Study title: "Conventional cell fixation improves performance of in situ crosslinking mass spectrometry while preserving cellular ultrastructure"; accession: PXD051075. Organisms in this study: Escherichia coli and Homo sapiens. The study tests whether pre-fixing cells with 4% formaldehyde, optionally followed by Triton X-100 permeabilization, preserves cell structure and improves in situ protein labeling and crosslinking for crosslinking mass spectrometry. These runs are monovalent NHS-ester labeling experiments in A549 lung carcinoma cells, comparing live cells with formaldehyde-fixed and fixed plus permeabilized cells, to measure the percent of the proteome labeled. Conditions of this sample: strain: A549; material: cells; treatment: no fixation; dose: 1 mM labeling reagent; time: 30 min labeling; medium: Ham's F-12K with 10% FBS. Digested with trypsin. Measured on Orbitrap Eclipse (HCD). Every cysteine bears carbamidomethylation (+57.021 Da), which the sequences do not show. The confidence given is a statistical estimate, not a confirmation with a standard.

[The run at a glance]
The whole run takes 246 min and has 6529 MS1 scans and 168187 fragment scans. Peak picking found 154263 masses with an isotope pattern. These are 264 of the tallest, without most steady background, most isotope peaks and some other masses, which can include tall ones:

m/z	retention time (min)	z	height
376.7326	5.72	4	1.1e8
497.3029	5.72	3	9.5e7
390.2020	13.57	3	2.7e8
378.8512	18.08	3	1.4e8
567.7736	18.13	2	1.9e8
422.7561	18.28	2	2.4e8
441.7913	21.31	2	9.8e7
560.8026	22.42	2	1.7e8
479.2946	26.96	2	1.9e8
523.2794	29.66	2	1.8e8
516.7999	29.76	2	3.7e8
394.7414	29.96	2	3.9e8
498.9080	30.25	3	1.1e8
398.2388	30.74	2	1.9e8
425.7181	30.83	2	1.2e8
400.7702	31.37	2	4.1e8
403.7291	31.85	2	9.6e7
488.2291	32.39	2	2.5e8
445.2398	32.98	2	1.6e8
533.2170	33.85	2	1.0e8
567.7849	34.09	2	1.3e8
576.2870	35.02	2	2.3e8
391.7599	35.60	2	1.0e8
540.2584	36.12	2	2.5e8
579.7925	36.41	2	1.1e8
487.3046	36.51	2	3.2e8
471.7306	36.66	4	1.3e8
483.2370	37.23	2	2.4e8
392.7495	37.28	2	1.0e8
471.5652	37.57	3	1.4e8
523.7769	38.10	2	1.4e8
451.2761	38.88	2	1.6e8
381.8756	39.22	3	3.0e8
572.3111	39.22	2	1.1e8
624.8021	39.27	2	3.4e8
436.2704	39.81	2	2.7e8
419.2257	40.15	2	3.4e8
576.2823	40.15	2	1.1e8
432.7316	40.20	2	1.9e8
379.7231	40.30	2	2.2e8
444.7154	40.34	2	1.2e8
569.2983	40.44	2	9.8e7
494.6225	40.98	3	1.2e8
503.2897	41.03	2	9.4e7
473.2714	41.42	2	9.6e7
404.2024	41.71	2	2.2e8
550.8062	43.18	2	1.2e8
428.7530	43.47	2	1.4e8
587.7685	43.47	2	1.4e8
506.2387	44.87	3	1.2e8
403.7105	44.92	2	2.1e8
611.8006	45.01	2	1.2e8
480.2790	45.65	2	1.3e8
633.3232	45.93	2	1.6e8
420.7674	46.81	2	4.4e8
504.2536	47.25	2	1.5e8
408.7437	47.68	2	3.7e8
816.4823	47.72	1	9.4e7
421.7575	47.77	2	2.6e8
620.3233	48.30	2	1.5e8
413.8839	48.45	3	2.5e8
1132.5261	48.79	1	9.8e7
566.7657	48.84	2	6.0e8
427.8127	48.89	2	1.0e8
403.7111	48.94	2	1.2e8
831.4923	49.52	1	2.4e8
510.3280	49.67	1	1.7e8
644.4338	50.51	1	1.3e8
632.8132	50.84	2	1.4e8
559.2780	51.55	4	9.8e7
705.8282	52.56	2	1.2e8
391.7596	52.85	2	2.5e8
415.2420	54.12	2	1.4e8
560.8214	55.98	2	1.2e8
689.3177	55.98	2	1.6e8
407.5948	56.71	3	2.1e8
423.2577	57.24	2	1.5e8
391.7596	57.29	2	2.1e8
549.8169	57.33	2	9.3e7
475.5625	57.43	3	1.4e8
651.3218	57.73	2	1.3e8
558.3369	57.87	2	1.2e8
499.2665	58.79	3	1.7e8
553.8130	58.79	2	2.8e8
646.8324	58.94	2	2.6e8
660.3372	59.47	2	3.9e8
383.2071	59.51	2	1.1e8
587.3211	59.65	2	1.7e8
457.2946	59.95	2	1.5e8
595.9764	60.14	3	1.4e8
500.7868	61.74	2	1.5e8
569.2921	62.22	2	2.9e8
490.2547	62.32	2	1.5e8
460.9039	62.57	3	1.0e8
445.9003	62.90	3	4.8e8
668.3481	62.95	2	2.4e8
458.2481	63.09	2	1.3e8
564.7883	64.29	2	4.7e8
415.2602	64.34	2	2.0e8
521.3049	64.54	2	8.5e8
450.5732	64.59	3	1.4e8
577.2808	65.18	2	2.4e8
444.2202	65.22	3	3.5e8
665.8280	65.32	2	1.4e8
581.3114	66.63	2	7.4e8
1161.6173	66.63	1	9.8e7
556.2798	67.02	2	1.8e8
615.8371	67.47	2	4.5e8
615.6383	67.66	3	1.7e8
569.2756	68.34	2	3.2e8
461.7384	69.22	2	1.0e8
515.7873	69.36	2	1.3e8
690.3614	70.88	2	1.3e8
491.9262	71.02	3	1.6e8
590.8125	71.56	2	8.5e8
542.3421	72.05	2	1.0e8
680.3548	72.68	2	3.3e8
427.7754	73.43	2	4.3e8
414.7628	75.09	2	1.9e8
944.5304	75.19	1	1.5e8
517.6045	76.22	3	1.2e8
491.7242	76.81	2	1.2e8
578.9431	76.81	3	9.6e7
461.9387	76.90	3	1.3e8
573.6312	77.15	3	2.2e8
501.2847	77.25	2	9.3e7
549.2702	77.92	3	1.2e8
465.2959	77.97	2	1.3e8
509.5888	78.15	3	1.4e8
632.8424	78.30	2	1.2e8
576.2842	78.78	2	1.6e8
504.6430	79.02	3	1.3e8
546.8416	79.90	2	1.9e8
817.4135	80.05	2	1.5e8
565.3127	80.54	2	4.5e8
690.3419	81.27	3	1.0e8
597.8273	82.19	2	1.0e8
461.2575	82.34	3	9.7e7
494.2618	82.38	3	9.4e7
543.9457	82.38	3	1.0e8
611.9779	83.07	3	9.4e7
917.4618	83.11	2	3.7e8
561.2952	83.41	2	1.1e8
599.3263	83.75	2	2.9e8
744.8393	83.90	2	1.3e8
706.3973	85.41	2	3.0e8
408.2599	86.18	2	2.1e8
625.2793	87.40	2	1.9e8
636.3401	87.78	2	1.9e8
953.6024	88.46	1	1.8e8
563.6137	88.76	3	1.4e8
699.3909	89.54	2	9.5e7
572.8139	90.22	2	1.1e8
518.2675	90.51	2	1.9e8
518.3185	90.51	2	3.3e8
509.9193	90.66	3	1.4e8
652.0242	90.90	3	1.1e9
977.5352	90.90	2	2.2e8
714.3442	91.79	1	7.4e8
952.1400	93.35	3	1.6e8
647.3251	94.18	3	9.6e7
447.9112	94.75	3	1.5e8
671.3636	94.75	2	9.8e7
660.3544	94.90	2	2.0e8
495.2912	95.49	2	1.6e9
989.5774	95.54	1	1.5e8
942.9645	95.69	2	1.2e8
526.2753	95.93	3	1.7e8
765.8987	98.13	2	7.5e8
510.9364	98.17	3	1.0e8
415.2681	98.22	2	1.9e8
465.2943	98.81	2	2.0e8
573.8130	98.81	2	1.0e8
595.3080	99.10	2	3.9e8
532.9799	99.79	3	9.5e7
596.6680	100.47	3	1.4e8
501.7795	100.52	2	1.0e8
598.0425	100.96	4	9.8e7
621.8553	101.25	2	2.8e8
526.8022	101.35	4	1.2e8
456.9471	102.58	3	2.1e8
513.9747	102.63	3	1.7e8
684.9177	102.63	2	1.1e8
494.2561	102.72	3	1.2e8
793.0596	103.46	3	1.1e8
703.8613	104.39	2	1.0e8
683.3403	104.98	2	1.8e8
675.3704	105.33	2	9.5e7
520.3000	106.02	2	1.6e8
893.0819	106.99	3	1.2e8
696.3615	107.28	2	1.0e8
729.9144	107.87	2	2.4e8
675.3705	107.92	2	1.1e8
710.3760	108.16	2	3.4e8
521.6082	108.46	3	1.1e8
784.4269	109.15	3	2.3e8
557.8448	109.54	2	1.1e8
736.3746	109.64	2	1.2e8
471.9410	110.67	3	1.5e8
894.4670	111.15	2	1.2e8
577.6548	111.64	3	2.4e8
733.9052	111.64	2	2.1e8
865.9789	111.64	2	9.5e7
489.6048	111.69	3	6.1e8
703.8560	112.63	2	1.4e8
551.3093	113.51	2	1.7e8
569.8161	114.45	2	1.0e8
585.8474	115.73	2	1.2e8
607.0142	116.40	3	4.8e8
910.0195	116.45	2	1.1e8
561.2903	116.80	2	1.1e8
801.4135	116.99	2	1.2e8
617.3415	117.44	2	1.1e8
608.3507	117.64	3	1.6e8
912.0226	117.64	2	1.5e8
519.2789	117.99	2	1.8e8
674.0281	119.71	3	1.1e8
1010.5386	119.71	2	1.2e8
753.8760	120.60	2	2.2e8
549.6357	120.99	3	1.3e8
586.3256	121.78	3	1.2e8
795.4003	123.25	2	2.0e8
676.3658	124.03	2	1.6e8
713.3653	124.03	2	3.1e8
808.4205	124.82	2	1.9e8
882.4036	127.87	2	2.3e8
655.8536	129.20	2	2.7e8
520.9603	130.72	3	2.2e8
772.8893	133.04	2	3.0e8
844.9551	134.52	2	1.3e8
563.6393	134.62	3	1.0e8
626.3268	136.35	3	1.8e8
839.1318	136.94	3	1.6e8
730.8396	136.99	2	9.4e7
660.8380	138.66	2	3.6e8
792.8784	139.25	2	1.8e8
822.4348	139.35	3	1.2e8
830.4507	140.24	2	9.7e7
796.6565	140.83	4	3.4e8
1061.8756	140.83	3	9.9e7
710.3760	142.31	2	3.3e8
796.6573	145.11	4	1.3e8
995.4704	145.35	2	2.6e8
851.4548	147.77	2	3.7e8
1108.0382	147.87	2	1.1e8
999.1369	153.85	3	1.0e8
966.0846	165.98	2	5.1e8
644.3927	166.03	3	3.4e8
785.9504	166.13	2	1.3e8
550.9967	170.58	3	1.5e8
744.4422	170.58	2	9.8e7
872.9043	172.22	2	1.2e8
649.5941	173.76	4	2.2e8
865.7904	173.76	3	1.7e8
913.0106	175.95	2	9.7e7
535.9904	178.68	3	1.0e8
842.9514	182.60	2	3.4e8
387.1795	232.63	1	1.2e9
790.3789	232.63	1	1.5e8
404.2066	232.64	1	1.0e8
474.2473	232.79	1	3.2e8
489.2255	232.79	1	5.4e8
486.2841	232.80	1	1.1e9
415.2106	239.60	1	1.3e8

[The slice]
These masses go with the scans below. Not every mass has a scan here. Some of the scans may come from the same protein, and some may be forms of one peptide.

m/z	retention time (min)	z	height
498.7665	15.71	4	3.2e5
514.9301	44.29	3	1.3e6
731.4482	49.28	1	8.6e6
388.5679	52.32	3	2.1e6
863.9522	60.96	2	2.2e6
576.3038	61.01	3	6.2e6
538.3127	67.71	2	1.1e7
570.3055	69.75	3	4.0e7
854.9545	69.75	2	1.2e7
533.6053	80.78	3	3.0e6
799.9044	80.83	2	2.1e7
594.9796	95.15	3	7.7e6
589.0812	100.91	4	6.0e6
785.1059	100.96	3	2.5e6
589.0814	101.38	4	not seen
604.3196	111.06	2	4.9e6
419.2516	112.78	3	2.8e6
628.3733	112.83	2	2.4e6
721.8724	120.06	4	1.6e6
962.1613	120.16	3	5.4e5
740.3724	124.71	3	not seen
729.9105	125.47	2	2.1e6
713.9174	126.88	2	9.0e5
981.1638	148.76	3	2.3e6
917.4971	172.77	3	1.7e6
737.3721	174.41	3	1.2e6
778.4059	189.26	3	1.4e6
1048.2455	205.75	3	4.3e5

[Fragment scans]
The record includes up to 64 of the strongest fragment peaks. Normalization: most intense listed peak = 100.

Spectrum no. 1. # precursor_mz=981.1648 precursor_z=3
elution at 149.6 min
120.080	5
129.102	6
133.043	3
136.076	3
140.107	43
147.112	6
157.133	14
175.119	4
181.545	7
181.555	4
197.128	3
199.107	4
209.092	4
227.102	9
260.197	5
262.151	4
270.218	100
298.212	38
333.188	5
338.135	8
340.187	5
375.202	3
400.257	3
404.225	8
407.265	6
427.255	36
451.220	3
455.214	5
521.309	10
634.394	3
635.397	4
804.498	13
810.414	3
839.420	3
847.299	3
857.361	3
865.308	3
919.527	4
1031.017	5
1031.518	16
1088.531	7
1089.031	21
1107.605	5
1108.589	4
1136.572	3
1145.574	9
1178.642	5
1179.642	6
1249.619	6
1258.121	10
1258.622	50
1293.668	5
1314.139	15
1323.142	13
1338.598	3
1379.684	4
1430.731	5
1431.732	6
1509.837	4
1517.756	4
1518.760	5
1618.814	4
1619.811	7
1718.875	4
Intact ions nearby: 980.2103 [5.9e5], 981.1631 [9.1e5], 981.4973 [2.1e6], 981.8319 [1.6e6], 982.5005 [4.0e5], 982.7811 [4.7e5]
Putative peptide: K[+56.0262]IEPELDGSAQVTSHDASTN[+0.9840]GLINFIK
Confidence: low
Not ruled out: none found
From: Glucose-6-phosphate isomerase (GPI, P06744), if the peptide is right
Peak labels: 147.112: y1 | 260.197: y2 | 407.265: y3 | 521.309: y4 | 634.394: y5 | 804.498: y7 | 919.527: y8 | 1107.605: y10 | 1178.642: y11 | 1293.668: y12 | 1430.731: y13 | 1517.756: y14 | 1618.814: y15 | 1031.017: y20^2+ | 1088.531: y21^2+ | 1258.121: y24^2+ | 298.212: b2 | 427.255: b3 | 129.102: y1-H2O | 1314.139: y25-NH3^2+ | 157.133: a1 | 270.218: a2 | 199.107: internal EP-CO | 209.092: internal EP-H2O | 227.102: internal EP | 340.187: internal IEP | 375.202: internal INF | 455.214: internal PELD | 120.080: imm(F) | 1179.642: y11 M+1 | 1431.732: y13 M+1 | 1518.760: y14 M+1 | 1619.811: y15 M+1

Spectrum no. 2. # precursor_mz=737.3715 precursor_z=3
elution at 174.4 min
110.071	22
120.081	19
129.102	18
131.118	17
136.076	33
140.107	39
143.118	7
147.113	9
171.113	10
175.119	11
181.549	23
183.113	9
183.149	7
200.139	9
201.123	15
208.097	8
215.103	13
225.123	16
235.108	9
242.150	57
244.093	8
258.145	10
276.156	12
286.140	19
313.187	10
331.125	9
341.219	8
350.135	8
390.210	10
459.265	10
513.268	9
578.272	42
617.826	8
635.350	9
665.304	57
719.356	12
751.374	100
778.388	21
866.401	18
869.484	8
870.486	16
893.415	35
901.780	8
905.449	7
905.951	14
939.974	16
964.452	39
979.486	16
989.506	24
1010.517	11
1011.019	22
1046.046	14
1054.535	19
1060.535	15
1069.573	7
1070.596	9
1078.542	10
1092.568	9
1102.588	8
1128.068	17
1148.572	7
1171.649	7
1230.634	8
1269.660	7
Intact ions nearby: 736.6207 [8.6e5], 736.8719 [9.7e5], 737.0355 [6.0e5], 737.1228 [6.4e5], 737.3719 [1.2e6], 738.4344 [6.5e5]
Putative peptide: LGVQDLFNSSK[+56.0262]ADLSGMSGAR isolated at M+1
Confidence: high
Not ruled out: none found
From: Leukocyte elastase inhibitor (SERPINB1, P30740)
Peak labels: 175.119: y1 | 390.210: y4 | 578.272: y6 | 665.304: y7 | 778.388: y8 | 893.415: y9 | 964.452: y10 | 1148.572: y11 | 171.113: b2 | 513.268: b5 | 143.118: a2 | 258.145: internal LSG | 120.081: imm(F)

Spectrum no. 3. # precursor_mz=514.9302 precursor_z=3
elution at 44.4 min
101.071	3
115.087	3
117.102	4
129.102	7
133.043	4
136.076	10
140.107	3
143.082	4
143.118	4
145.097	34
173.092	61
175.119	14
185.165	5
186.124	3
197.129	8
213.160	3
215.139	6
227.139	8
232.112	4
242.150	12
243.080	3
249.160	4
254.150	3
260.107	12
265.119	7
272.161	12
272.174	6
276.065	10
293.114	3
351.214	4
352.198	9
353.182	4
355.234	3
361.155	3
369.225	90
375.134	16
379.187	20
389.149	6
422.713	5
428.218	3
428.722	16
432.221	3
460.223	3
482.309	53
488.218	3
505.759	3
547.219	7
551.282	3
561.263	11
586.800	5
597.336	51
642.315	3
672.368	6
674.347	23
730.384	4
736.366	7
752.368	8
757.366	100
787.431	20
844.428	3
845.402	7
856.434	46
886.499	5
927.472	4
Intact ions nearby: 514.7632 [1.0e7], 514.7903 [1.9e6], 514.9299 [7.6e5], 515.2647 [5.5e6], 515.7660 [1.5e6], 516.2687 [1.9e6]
Putative peptide: ELQAAGKSPEDLER
Confidence: high
Not ruled out: none found
From: Glucose-6-phosphate isomerase (GPI, P06744)
Peak labels: 175.119: y1 | 845.402: y7 | 551.282: y10^2+ | 586.800: y11^2+ | 642.315: y12-NH3^2+ | 353.182: b3-H2O | 215.139: a2 | 101.071: imm(Q)
Probably mixed in: TAVCDIPPR [z=2] - 173.092: b2 | 272.161: b3 | 272.174: y2 | 369.225: y3 | 482.309: y4 | 547.219: b5 | 597.336: y5 | 757.366: y6 | 856.434: y7 | 927.472: y8

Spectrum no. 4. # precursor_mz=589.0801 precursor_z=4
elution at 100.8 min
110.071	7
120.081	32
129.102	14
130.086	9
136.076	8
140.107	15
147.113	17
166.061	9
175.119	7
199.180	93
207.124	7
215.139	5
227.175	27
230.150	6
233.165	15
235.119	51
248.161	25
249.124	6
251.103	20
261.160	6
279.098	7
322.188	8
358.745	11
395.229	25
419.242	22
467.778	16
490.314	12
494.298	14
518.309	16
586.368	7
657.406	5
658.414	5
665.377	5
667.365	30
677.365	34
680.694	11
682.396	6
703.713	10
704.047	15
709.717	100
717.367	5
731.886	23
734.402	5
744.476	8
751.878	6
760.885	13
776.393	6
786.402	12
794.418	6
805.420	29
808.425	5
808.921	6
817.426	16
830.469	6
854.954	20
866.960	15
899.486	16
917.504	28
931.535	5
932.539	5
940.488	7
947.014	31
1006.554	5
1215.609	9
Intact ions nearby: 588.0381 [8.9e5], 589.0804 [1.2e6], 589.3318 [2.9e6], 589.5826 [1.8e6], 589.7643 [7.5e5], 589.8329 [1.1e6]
Putative peptide: LLPHK[+56.0262]VFEGNRPTNSIVFTK
Confidence: high
Not ruled out: none found
From: Glucose-6-phosphate isomerase (GPI, P06744)
Peak labels: 147.113: y1 | 248.161: y2 | 395.229: y3 | 494.298: y4 | 1006.554: y9 | 667.365: y12^2+ | 731.886: y13^2+ | 805.420: y14^2+ | 854.954: y15^2+ | 947.014: y16^2+ | 677.365: y17^3+ | 709.717: y18^3+ | 227.175: b2 | 744.476: b6 | 129.102: y1-H2O | 130.086: y1-NH3 | 230.150: y2-H2O | 665.377: b11-H2O^2+ | 199.180: a2 | 207.124: internal PH-CO | 235.119: internal PH | 249.124: internal FT | 322.188: internal HK[+56.0262] | 419.242: internal PHK[+56.0262] | 518.309: internal PHK[+56.0262]V | 794.418: internal PHK[+56.0262]VFE | 110.071: imm(H) | 120.081: imm(F)

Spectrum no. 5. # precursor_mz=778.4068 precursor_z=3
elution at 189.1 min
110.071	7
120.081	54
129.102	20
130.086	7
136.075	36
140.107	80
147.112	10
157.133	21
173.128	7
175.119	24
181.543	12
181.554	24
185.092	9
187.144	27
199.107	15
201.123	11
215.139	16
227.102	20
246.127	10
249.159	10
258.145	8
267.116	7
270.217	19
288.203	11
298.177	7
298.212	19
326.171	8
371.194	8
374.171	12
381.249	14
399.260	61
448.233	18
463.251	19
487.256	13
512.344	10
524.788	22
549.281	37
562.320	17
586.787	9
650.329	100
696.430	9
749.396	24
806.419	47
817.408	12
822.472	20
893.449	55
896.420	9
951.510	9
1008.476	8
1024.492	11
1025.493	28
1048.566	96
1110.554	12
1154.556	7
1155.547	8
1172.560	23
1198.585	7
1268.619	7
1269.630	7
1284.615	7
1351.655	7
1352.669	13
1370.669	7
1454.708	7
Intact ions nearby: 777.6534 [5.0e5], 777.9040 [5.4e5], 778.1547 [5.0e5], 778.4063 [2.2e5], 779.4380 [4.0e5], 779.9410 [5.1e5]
Putative peptide: LYGEK[+56.0262]TYNFLPEFLVSTQK
Confidence: low
Not ruled out: none found
From: Leukocyte elastase inhibitor (SERPINB1, P30740), if the peptide is right
Peak labels: 147.112: y1 | 463.251: y4 | 562.320: y5 | 822.472: y7 | 951.510: y8 | 1048.566: y9 | 524.788: y9^2+ | 1110.554: y18^2+ | 1025.493: b8 | 1172.560: b9 | 586.787: b9^2+ | 129.102: y1-H2O | 130.086: y1-NH3 | 258.145: y2-NH3 | 1008.476: b8-NH3 | 1154.556: b9-H2O | 1268.619: b10-NH3 | 249.159: a2 | 371.194: internal GEK[+56.0262] | 374.171: internal PEF | 487.256: internal FLPE | 120.081: imm(F) | 136.075: imm(Y) | 1269.630: b10-NH3 M+1

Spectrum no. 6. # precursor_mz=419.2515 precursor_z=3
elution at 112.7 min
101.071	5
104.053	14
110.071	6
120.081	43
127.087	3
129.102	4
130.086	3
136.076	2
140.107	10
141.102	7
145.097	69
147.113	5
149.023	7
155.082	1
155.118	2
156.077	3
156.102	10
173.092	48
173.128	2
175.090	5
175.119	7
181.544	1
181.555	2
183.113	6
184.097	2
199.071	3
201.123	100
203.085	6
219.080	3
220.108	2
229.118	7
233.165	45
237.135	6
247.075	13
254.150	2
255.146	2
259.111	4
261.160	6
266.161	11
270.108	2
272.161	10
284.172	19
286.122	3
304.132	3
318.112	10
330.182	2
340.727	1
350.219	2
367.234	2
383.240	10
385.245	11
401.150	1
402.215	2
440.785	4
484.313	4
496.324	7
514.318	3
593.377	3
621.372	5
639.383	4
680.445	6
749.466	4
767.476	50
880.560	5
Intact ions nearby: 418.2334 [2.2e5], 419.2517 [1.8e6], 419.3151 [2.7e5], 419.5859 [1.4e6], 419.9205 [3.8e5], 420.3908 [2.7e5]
Putative peptide: DIFISK[+56.0262]IVHK
Confidence: high
Not ruled out: none found
From: Leukocyte elastase inhibitor (SERPINB1, P30740)
Peak labels: 147.113: y1 | 284.172: y2 | 383.240: y3 | 496.324: y4 | 680.445: y5 | 340.727: y5^2+ | 767.476: y6 | 880.560: y7 | 440.785: y7^2+ | 514.318: y8^2+ | 229.118: b2 | 129.102: y1-H2O | 130.086: y1-NH3 | 266.161: y2-H2O | 749.466: y6-H2O | 201.123: a2 | 233.165: internal IF-CO | 237.135: internal VH | 254.150: internal SK[+56.0262]-H2O | 261.160: internal IF | 272.161: internal SK[+56.0262] | 350.219: internal IVH | 367.234: internal ISK[+56.0262]-H2O | 385.245: internal ISK[+56.0262] | 484.313: internal SK[+56.0262]IV | 110.071: imm(H) | 120.081: imm(F)

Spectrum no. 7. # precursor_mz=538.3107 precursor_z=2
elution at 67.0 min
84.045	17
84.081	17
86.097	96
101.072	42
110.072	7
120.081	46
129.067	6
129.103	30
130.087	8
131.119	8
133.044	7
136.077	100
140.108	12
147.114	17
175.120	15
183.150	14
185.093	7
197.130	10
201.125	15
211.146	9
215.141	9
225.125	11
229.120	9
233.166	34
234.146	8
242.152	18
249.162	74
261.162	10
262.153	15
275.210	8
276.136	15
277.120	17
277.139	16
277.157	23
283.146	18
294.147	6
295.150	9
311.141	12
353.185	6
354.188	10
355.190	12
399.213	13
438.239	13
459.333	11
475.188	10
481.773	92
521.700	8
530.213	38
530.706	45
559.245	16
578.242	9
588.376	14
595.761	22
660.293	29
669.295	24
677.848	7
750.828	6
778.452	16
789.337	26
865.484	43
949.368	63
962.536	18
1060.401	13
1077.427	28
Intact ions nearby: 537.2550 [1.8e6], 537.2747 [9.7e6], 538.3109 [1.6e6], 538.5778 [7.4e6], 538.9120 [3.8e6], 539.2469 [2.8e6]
Putative peptide: LPSGK[+56.0262]VGFSK
Confidence: high
Not ruled out: none found
From: Phenylalanine--tRNA ligase alpha subunit (FARSA, Q9Y285)
Peak labels: 147.114: y1 | 234.146: y2 | 438.239: y4 | 778.452: y7 | 865.484: y8 | 962.536: y9 | 481.773: y9^2+ | 211.146: b2 | 129.103: y1-H2O | 130.087: y1-NH3 | 261.162: b5-H2O^2+ | 183.150: a2 | 84.081: imm(K-NH3) | 86.097: imm(L/I) | 120.081: imm(F)

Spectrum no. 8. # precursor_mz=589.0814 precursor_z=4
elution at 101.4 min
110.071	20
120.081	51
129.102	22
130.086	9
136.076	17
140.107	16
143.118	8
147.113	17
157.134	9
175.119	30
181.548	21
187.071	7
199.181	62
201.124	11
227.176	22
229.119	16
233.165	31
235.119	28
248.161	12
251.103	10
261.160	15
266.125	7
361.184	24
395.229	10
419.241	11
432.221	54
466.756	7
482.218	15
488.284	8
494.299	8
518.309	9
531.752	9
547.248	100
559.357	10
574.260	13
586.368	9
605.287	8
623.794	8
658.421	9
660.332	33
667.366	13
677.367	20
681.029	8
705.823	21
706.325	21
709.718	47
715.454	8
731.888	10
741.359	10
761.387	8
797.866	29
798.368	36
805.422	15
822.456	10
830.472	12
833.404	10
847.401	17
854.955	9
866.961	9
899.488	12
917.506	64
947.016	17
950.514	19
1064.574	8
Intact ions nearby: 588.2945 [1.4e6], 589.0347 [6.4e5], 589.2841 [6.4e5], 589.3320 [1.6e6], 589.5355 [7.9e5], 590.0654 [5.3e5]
The same precursor as scan 4. Shared peaks include that scan's y4, y12^2+, y13^2+, y14^2+, y15^2+, y16^2+, y17^3+ and y18^3+.
Putative peptide: LLPHK[+56.0262]VFEGNRPTNSIVFTK
Confidence: high
Not ruled out: none found
From: Glucose-6-phosphate isomerase (GPI, P06744)
Peak labels: 147.113: y1 | 248.161: y2 | 395.229: y3 | 494.299: y4 | 667.366: y12^2+ | 731.888: y13^2+ | 805.422: y14^2+ | 854.955: y15^2+ | 947.016: y16^2+ | 677.367: y17^3+ | 709.718: y18^3+ | 227.176: b2 | 129.102: y1-H2O | 130.086: y1-NH3 | 199.181: a2 | 419.241: internal PHK[+56.0262] | 518.309: internal PHK[+56.0262]V | 110.071: imm(H) | 120.081: imm(F)

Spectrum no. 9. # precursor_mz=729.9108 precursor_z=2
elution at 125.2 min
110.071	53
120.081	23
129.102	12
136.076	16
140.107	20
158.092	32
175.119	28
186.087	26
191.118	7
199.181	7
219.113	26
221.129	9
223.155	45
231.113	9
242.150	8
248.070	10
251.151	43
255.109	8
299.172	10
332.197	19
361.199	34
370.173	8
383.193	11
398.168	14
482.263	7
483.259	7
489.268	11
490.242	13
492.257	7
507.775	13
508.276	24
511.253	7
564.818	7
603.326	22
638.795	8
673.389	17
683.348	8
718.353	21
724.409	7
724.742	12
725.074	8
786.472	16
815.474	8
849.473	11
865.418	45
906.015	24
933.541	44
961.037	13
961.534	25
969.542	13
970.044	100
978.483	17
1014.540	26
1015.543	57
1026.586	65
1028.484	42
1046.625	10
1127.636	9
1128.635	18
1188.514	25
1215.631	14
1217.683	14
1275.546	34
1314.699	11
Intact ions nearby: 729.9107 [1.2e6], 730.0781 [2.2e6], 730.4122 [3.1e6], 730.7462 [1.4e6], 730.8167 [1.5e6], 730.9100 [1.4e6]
Putative peptide: unassigned

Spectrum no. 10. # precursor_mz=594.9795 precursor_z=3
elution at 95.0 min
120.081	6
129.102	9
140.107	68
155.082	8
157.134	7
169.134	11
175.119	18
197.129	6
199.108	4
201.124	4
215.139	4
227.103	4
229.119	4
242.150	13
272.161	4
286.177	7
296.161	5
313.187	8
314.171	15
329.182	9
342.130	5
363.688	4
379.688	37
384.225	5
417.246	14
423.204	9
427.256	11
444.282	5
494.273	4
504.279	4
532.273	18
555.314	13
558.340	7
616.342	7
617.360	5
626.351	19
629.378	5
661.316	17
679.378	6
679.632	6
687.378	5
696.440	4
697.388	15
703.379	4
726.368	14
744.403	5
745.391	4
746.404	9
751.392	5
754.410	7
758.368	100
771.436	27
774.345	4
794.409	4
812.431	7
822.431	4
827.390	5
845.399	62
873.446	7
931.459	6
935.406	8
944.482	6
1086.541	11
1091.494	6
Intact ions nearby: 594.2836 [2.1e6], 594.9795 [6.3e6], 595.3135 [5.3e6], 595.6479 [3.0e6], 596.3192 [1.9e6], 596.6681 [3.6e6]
Putative peptide: K[+56.0262]ELQAAGK[+56.0262]SPEDLER
Confidence: low
Not ruled out: [+56.0262]-KELQAAGK[+56.0262]SPEDLER [low]
The fragments leave the site open.
From: Glucose-6-phosphate isomerase (GPI, P06744)
Peak labels under the best match: 175.119: y1 | 417.246: y3 | 532.273: y4 | 661.316: y5 | 758.368: y6 | 379.688: y6^2+ | 845.399: y7 | 423.204: y7^2+ | 1086.541: y9 | 314.171: b2 | 427.256: b3 | 555.314: b4 | 626.351: b5 | 697.388: b6 | 754.410: b7 | 827.390: y7-H2O | 296.161: b2-H2O | 679.378: b6-H2O | 504.279: b9-H2O^2+ | 157.134: a1 | 286.177: a2 | 199.108: internal PE-CO | 201.124: internal DL-CO | 227.103: internal PE | 229.119: internal DL | 242.150: internal LQ | 272.161: internal K[+56.0262]S | 313.187: internal LQA | 329.182: internal GK[+56.0262]S | 342.130: internal PED | 384.225: internal LQAA

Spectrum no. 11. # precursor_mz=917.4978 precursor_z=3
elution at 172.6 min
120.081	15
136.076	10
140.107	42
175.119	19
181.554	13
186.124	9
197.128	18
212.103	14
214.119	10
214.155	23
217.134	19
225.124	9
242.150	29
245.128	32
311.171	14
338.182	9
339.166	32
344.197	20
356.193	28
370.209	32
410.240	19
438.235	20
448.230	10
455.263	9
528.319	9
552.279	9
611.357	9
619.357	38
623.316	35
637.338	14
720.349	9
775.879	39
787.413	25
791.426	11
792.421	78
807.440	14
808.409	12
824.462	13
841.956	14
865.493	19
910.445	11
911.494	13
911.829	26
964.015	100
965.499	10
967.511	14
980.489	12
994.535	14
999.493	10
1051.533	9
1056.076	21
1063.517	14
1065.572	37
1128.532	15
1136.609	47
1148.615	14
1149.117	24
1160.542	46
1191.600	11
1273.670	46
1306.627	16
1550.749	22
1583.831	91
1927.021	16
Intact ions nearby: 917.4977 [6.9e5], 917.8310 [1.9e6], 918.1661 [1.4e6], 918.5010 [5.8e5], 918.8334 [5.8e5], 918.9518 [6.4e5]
Putative peptide: QLNVNAK[+56.0262]PFVPNVHAAEFVPSFLR
Confidence: high
Not ruled out: none found
From: Isoform 2 of Eukaryotic peptide chain release factor GTP-binding subunit ERF3A (GSPT1, P15170-2) (or a close relative)
Peak labels: 175.119: y1 | 619.357: y5 | 865.493: y7 | 994.535: y8 | 1065.572: y9 | 1136.609: y10 | 1273.670: y11 | 637.338: y11^2+ | 1583.831: y14 | 792.421: y14^2+ | 841.956: y15^2+ | 1927.021: y17 | 964.015: y17^2+ | 1056.076: y18^2+ | 1148.615: y20^2+ | 242.150: b2 | 356.193: b3 | 455.263: b4 | 824.462: b7 | 225.124: b2-NH3 | 338.182: b3-H2O | 339.166: b3-NH3 | 438.235: b4-NH3 | 552.279: b5-NH3 | 623.316: b6-NH3 | 807.440: b7-NH3 | 214.155: a2 | 911.494: precursor-H2O^3+ | 911.829: precursor-NH3^3+ | 186.124: internal NV-CO | 197.128: internal VP | 212.103: internal PN | 214.119: internal NV | 217.134: internal PF-CO | 245.128: internal PF | 311.171: internal VPN | 344.197: internal PFV | 370.209: internal NAK[+56.0262] | 410.240: internal VPNV | 448.230: internal PNVH | 528.319: internal K[+56.0262]PFV | 120.081: imm(F) | 1149.117: y20^2+ M+1

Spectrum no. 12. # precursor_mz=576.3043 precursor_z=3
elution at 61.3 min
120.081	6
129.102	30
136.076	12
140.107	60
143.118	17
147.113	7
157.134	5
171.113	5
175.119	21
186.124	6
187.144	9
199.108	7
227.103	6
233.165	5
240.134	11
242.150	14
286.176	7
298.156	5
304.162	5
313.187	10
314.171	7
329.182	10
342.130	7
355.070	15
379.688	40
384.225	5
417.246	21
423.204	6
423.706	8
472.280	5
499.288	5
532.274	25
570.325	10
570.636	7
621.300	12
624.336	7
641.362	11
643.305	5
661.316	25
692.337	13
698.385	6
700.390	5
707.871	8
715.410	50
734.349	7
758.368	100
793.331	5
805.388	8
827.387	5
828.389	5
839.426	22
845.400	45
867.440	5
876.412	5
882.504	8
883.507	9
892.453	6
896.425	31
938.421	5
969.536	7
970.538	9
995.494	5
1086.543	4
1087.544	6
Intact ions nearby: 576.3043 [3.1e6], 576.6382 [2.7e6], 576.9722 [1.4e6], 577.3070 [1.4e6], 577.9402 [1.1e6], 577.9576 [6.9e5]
Putative peptide: KELQAAGK[+56.0262]SPEDLER
Confidence: high
Not ruled out: none found
From: Glucose-6-phosphate isomerase (GPI, P06744)
Peak labels: 175.119: y1 | 304.162: y2 | 417.246: y3 | 532.274: y4 | 661.316: y5 | 758.368: y6 | 379.688: y6^2+ | 845.400: y7 | 423.204: y7^2+ | 1086.543: y9 | 499.288: b4 | 570.325: b5 | 641.362: b6 | 698.385: b7 | 882.504: b8 | 969.536: b9 | 643.305: y5-H2O | 827.387: y7-H2O | 240.134: b2-H2O | 624.336: b6-NH3 | 199.108: internal PE-CO | 227.103: internal PE | 242.150: internal LQ | 313.187: internal LQA | 329.182: internal GK[+56.0262]S | 342.130: internal PED | 384.225: internal LQAA | 828.389: y7-H2O M+1 | 883.507: b8 M+1 | 1087.544: y9 M+1

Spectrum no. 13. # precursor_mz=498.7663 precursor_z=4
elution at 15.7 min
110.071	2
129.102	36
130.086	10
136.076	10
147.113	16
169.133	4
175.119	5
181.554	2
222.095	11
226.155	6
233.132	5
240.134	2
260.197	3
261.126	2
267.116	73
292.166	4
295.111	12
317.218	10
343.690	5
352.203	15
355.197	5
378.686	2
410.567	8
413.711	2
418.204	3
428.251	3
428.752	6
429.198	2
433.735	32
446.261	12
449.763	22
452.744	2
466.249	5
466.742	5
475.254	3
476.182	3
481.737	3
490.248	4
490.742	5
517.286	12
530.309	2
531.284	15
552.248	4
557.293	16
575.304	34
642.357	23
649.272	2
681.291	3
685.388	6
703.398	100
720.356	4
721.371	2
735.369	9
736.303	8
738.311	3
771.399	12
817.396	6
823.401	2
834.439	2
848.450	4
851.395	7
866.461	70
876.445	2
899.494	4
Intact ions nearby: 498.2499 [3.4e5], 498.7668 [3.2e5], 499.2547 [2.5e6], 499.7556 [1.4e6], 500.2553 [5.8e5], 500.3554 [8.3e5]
Putative peptide: KREERPQHPVSCEVIK
Confidence: high
Not ruled out: none found
From: tRNA-dihydrouridine(20) synthase [NAD(P)+]-like (DUS2, Q9NX74)
Peak labels: 147.113: y1 | 260.197: y2 | 735.369: y6 | 834.439: y7 | 466.249: y8^2+ | 466.742: y15^4+ | 531.284: b8^2+ | 817.396: b13^2+ | 129.102: y1-H2O | 130.086: y1-NH3 | 110.071: imm(H)
Probably mixed in: MYKEEGLK [z=2] - 295.111: b2 | 317.218: y3 | 446.261: y4 | 552.248: b4 | 575.304: y5 | 681.291: b5 | 703.398: y6 | 738.311: b6 | 851.395: b7 | 866.461: y7

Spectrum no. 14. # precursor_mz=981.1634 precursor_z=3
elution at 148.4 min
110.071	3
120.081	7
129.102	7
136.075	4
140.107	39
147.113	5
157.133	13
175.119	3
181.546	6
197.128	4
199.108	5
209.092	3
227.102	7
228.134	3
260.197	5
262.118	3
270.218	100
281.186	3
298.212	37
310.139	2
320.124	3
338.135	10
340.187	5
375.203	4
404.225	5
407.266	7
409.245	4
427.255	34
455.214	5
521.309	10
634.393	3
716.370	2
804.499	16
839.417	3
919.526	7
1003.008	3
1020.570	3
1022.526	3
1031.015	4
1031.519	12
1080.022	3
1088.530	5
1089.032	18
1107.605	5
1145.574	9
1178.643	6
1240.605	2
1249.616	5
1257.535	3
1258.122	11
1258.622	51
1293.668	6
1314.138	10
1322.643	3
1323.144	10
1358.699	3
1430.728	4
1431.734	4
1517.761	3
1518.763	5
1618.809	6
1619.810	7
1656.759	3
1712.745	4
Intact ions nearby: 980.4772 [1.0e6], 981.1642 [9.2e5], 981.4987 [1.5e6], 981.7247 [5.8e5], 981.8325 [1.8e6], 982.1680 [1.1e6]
Putative peptide: K[+56.0262]IEPELDGSAQVTSHDASTN[+0.9840]GLINFIK
Confidence: low
Not ruled out: none found
From: Glucose-6-phosphate isomerase (GPI, P06744), if the peptide is right
Peak labels: 147.113: y1 | 260.197: y2 | 407.266: y3 | 521.309: y4 | 634.393: y5 | 804.499: y7 | 919.526: y8 | 1020.570: y9 | 1107.605: y10 | 1178.643: y11 | 1293.668: y12 | 1430.728: y13 | 1517.761: y14 | 1618.809: y15 | 1031.015: y20^2+ | 1088.530: y21^2+ | 1258.122: y24^2+ | 1322.643: y25^2+ | 298.212: b2 | 427.255: b3 | 129.102: y1-H2O | 1080.022: y21-NH3^2+ | 1249.616: y24-NH3^2+ | 1314.138: y25-NH3^2+ | 281.186: b2-NH3 | 409.245: b3-H2O | 157.133: a1 | 270.218: a2 | 199.108: internal EP-CO | 209.092: internal EP-H2O | 227.102: internal EP | 228.134: internal QV | 262.118: internal NF | 340.187: internal IEP | 375.203: internal INF | 455.214: internal PELD | 110.071: imm(H) | 120.081: imm(F) | 1431.734: y13 M+1 | 1518.763: y14 M+1 | 1619.810: y15 M+1

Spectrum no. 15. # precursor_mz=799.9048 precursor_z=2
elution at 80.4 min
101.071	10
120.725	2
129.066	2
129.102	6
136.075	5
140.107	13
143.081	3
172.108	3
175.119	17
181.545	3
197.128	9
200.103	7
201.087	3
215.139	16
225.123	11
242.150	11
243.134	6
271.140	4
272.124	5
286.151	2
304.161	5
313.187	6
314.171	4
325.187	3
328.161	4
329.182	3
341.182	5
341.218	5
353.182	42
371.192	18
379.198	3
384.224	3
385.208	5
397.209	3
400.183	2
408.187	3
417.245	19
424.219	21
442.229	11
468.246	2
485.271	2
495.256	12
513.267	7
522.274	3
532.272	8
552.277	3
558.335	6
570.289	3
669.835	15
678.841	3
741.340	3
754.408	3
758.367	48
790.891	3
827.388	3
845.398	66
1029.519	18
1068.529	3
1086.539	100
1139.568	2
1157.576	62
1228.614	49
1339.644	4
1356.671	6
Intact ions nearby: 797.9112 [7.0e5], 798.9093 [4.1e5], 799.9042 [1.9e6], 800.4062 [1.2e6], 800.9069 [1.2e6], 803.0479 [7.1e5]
Compared with scan 12, this peptide measures about 128.10 Da lighter. The peaks in common include that scan's y1, y2, y3, y4, y6, y7 and y9. Moved by the same mass: scan 12's b4 to 371.192 (b3 here), b5 to 442.229 (b4 here), b6 to 513.267 (b5 here), b7 to 570.289 (b6 here), b8 to 754.408 (b7 here).
Putative peptide: ELQAAGK[+56.0262]SPEDLER
Confidence: high
Not ruled out: none found
From: Glucose-6-phosphate isomerase (GPI, P06744)
Peak labels: 175.119: y1 | 304.161: y2 | 417.245: y3 | 532.272: y4 | 758.367: y6 | 845.398: y7 | 1029.519: y8 | 1086.539: y9 | 1157.576: y10 | 1228.614: y11 | 1356.671: y12 | 678.841: y12^2+ | 243.134: b2 | 371.192: b3 | 442.229: b4 | 513.267: b5 | 570.289: b6 | 754.408: b7 | 286.151: y2-H2O | 741.340: y6-NH3 | 827.388: y7-H2O | 1068.529: y9-H2O | 1139.568: y10-H2O | 1339.644: y12-NH3 | 669.835: y12-H2O^2+ | 225.123: b2-H2O | 353.182: b3-H2O | 424.219: b4-H2O | 495.256: b5-H2O | 552.277: b6-H2O | 215.139: a2 | 485.271: a5 | 790.891: precursor-H2O^2+ | 129.066: internal AG | 143.081: internal AA | 172.108: internal QA-CO | 200.103: internal QA | 242.150: internal LQ | 271.140: internal QAA | 313.187: internal LQA | 328.161: internal QAAG | 329.182: internal GK[+56.0262]S | 384.224: internal LQAA | 101.071: imm(Q)

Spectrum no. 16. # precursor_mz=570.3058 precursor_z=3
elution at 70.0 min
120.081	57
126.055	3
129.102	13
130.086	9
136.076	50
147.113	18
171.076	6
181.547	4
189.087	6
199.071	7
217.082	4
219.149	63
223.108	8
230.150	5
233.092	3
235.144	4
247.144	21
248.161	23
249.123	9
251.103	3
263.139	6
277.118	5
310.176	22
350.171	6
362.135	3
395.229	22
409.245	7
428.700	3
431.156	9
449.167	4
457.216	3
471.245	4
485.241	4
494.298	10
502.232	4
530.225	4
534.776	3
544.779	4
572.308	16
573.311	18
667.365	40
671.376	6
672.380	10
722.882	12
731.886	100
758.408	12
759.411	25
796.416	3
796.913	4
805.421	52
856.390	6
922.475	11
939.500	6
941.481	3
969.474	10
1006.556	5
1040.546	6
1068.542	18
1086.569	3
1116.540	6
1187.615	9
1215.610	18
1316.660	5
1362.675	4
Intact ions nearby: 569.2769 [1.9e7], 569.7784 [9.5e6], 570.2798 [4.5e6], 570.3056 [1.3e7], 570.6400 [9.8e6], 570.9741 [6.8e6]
Relative to scan 4, this peptide measures about 644.40 Da lighter. The peaks in common include scan 4's y1, y2, y3, y4, y9, y12^2+, y13^2+ and y14^2+.
Putative peptide: VFEGNRPTNSIVFTK
Confidence: very high
Not ruled out: none found
From: Glucose-6-phosphate isomerase (GPI, P06744)
Peak labels: 147.113: y1 | 248.161: y2 | 395.229: y3 | 494.298: y4 | 1006.556: y9 | 667.365: y12^2+ | 731.886: y13^2+ | 805.421: y14^2+ | 247.144: b2 | 1215.610: b11 | 129.102: y1-H2O | 130.086: y1-NH3 | 230.150: y2-H2O | 722.882: y13-H2O^2+ | 796.416: y14-H2O^2+ | 796.913: y14-NH3^2+ | 530.225: b5-NH3 | 219.149: a2 | 1187.615: a11 | 249.123: internal FT | 277.118: internal FE | 457.216: internal EGNR | 120.081: imm(F)
Probably mixed in: ESYSVYVYK [z=2] - 217.082: b2 | 310.176: y2 | 409.245: y3 | 572.308: y4 | 671.376: y5 | 758.408: y6

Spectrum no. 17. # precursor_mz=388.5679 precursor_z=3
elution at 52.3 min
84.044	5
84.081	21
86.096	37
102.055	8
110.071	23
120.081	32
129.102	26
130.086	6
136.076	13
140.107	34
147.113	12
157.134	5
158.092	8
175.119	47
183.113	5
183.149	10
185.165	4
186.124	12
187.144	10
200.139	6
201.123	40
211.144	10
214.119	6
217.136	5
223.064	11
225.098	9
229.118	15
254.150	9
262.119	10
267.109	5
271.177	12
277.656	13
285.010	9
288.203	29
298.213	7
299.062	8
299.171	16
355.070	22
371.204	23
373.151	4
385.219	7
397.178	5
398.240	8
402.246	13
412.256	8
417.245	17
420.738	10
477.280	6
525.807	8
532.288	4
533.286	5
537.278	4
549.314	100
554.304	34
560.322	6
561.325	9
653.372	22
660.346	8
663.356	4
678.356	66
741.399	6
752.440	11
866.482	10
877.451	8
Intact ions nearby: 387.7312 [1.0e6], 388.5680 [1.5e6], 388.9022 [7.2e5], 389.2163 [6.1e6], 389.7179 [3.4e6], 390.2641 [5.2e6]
Putative peptide: LPLVPESPRR
Confidence: very high
Not ruled out: none found
From: Zinc finger C3HC-type protein 1 (ZC3HC1, Q86WB0)
Peak labels: 175.119: y1 | 741.399: y6 | 371.204: y6^2+ | 420.738: y7^2+ | 477.280: y8^2+ | 525.807: y9^2+ | 211.144: b2 | 158.092: y1-NH3 | 183.149: a2 | 84.044: imm(E-H2O) | 86.096: imm(L/I) | 102.055: imm(E)

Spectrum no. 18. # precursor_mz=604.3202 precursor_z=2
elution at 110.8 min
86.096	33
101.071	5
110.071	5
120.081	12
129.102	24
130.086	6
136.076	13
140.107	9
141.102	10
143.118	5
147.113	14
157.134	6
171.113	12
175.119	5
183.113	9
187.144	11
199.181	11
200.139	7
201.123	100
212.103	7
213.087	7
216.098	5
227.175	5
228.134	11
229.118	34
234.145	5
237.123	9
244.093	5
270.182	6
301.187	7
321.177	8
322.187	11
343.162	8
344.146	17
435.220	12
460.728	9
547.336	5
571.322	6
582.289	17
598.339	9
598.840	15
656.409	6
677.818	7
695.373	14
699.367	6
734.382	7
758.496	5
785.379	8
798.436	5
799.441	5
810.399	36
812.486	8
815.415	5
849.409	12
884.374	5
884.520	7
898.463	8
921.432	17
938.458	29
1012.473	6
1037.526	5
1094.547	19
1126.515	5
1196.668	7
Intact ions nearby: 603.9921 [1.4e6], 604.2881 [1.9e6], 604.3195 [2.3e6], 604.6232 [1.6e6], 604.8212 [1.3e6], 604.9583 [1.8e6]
Putative peptide: LGVQDLFNSSK
Confidence: very high
Not ruled out: none found
From: Leukocyte elastase inhibitor (SERPINB1, P30740)
Peak labels: 147.113: y1 | 234.145: y2 | 321.177: y3 | 435.220: y4 | 582.289: y5 | 695.373: y6 | 810.399: y7 | 938.458: y8 | 1037.526: y9 | 1094.547: y10 | 171.113: b2 | 270.182: b3 | 129.102: y1-H2O | 130.086: y1-NH3 | 921.432: y8-NH3 | 460.728: y8-H2O^2+ | 143.118: a2 | 343.162: internal VQD | 86.096: imm(L/I) | 101.071: imm(Q) | 120.081: imm(F)

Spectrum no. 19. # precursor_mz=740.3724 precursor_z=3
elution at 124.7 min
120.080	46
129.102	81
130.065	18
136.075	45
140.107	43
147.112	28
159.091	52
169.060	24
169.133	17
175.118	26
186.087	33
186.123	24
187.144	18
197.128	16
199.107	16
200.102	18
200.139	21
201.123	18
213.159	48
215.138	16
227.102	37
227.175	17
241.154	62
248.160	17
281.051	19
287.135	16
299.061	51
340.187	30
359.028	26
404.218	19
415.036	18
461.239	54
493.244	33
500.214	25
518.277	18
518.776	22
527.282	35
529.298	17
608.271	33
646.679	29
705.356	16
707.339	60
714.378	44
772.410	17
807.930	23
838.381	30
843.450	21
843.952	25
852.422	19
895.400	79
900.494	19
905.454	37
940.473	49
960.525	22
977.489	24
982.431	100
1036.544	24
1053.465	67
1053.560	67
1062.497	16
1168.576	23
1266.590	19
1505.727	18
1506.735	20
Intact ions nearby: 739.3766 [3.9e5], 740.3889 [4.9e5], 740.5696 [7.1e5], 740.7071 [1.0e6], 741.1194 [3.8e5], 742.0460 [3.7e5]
Putative peptide: GQTEGKIPELLASGMVDNMTK
Confidence: very high
Not ruled out: none found
From: Leukocyte elastase inhibitor (SERPINB1, P30740)
Peak labels: 147.112: y1 | 248.160: y2 | 493.244: y4 | 608.271: y5 | 707.339: y6 | 838.381: y7 | 895.400: y8 | 982.431: y9 | 1053.465: y10 | 1505.727: y14 | 186.087: b2 | 287.135: b3 | 714.378: b7 | 940.473: b9 | 1053.560: b10 | 527.282: b10^2+ | 129.102: y1-H2O | 169.060: b2-NH3 | 518.277: b10-H2O^2+ | 186.123: internal GK | 199.107: internal PE-CO | 227.102: internal PE | 227.175: internal LL | 340.187: internal IPE | 518.776: b10-H2O^2+ M+1 | 1506.735: y14 M+1

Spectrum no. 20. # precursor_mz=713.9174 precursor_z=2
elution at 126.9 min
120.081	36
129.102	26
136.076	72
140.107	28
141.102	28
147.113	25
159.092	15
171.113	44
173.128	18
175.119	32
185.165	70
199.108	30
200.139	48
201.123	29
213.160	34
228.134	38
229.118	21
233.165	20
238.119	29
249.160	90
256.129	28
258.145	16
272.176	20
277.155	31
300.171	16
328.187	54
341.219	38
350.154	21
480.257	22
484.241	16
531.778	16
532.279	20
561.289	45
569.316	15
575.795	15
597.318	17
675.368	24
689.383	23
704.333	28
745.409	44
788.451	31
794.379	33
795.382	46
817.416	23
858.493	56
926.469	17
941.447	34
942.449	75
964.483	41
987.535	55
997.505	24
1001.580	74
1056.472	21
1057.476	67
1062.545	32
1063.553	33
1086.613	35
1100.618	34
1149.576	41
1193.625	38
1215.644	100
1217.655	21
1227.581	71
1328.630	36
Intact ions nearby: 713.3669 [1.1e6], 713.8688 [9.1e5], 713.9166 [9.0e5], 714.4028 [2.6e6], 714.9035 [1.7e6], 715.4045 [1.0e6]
Putative peptide: NLINK[+56.0262]LSVVDQK
Confidence: low
Not ruled out: none found
From: Something about silencing protein 10 (UTP3, Q9NQZ2), if the peptide is right
Peak labels: 147.113: y1 | 675.368: y6 | 788.451: y7 | 1086.613: y9 | 228.134: b2 | 341.219: b3 | 129.102: y1-H2O | 258.145: y2-NH3 | 200.139: a2

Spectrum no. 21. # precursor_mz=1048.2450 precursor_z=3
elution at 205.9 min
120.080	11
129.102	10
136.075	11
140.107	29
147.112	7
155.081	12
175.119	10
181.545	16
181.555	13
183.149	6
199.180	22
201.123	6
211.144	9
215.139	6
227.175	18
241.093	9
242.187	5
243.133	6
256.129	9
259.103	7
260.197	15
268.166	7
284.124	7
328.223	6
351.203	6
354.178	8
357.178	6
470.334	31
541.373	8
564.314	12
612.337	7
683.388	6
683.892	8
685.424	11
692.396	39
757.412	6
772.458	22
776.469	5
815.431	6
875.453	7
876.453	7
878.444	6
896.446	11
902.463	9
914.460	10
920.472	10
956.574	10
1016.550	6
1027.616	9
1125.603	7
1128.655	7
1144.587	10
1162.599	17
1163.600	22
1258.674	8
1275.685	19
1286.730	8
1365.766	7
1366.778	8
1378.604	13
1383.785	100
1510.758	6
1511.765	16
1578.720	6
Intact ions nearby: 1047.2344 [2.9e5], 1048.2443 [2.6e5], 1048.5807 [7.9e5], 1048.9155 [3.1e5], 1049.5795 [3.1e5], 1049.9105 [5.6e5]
Putative peptide: ILTSVDQYLELIGNSLPGTTAK[+56.0262]SGSAPILK
Confidence: high
Not ruled out: none found
From: Protein Niban 2 (NIBAN2, Q96TA1)
Peak labels: 147.112: y1 | 260.197: y2 | 470.334: y4 | 541.373: y5 | 685.424: y7 | 772.458: y8 | 956.574: y9 | 1027.616: y10 | 1128.655: y11 | 1286.730: y13 | 1383.785: y14 | 692.396: y14^2+ | 227.175: b2 | 328.223: b3 | 757.412: b7 | 920.472: b8 | 1162.599: b10 | 1275.685: b11 | 129.102: y1-H2O | 242.187: y2-H2O | 1365.766: y14-H2O | 683.388: y14-H2O^2+ | 902.463: b8-H2O | 1144.587: b10-H2O | 199.180: a2 | 155.081: internal PG | 183.149: internal LP-CO | 201.123: internal SL | 211.144: internal LP | 215.139: internal LT | 241.093: internal GNS-H2O | 243.133: internal LE | 256.129: internal PGT | 259.103: internal GNS | 268.166: internal LPG | 357.178: internal PGTT | 612.337: internal PGTTAK[+56.0262] | 136.075: imm(Y) | 683.892: y14-H2O^2+ M+1 | 1163.600: b10 M+1 | 1366.778: y14-H2O M+1

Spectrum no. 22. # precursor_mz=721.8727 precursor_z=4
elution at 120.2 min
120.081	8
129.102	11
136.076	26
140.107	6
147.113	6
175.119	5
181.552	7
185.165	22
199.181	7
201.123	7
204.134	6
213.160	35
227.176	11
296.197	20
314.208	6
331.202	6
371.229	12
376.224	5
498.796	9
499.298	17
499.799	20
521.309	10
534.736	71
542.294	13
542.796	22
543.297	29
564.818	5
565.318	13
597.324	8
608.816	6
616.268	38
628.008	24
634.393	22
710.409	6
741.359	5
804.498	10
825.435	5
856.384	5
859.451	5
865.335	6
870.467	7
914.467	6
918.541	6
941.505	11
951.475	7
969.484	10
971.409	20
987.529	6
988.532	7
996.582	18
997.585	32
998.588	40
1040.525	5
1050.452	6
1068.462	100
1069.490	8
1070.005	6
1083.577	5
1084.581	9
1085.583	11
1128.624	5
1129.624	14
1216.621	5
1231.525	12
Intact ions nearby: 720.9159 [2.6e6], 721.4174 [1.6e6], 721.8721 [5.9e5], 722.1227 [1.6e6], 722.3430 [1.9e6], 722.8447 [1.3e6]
Putative peptide: KIEPELDGSAQVTSHDASTNGLINFIK
Confidence: high
Not ruled out: none found
From: Glucose-6-phosphate isomerase (GPI, P06744)
Peak labels: 147.113: y1 | 204.134: y3^2+ | 521.309: y4 | 634.393: y5 | 804.498: y7 | 918.541: y8 | 371.229: b3 | 597.324: b5 | 710.409: b6 | 825.435: b7 | 969.484: b9 | 1040.525: b10 | 129.102: y1-H2O | 914.467: y17-NH3^2+ | 951.475: b9-H2O | 120.081: imm(F)

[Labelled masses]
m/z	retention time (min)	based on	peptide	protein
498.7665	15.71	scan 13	KREERPQHPVSCEVIK	DUS2
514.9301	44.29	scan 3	ELQAAGKSPEDLER	GPI
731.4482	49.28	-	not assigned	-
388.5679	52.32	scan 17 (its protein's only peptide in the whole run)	LPLVPESPRR	ZC3HC1 (rests on one peptide)
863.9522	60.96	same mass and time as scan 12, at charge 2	KELQAAGK[+56.0262]SPEDLER	GPI
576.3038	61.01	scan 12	KELQAAGK[+56.0262]SPEDLER	GPI
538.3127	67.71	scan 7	LPSGK[+56.0262]VGFSK	FARSA
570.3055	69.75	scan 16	VFEGNRPTNSIVFTK	GPI
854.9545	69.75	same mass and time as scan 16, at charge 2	VFEGNRPTNSIVFTK	GPI
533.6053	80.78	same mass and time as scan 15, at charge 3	ELQAAGK[+56.0262]SPEDLER	GPI
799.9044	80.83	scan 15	ELQAAGK[+56.0262]SPEDLER	GPI
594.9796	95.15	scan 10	K[+56.0262]ELQAAGK[+56.0262]SPEDLER (site uncertain)	GPI
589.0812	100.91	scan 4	LLPHK[+56.0262]VFEGNRPTNSIVFTK	GPI
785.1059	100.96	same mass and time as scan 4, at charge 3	LLPHK[+56.0262]VFEGNRPTNSIVFTK	GPI
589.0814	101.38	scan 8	LLPHK[+56.0262]VFEGNRPTNSIVFTK	GPI
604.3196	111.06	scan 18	LGVQDLFNSSK	SERPINB1
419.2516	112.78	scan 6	DIFISK[+56.0262]IVHK	SERPINB1
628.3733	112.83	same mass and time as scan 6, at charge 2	DIFISK[+56.0262]IVHK	SERPINB1
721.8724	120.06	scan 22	KIEPELDGSAQVTSHDASTNGLINFIK	GPI
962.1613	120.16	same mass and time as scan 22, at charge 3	KIEPELDGSAQVTSHDASTNGLINFIK	GPI
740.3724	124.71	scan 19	GQTEGKIPELLASGMVDNMTK	SERPINB1
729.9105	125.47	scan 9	not assigned	-
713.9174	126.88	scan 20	NLINK[+56.0262]LSVVDQK (only a guess)	UTP3, if the peptide is right
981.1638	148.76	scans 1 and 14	K[+56.0262]IEPELDGSAQVTSHDASTN[+0.9840]GLINFIK (only a guess)	GPI, if the peptide is right
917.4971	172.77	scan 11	QLNVNAK[+56.0262]PFVPNVHAAEFVPSFLR	GSPT1 (or a close relative)
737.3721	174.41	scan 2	LGVQDLFNSSK[+56.0262]ADLSGMSGAR isolated at M+1	SERPINB1
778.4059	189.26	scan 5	LYGEK[+56.0262]TYNFLPEFLVSTQK (uncertain)	SERPINB1, if the peptide is right
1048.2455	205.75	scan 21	ILTSVDQYLELIGNSLPGTTAK[+56.0262]SGSAPILK	NIBAN2

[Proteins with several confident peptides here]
- Scans 2, 6, 18 and 19: 4 peptides of Leukocyte elastase inhibitor (SERPINB1, P30740). These scans cover residues 138-158 and 291-321 of its 379 residues. Scan 5 may belong here too.
- Scans 3, 4, 8, 10, 12, 15, 16 and 22: 5 peptides of Glucose-6-phosphate isomerase (GPI, P06744). These scans cover residues 447-481 and 524-550 of its 558 residues. Scans 1 and 14 may belong here too.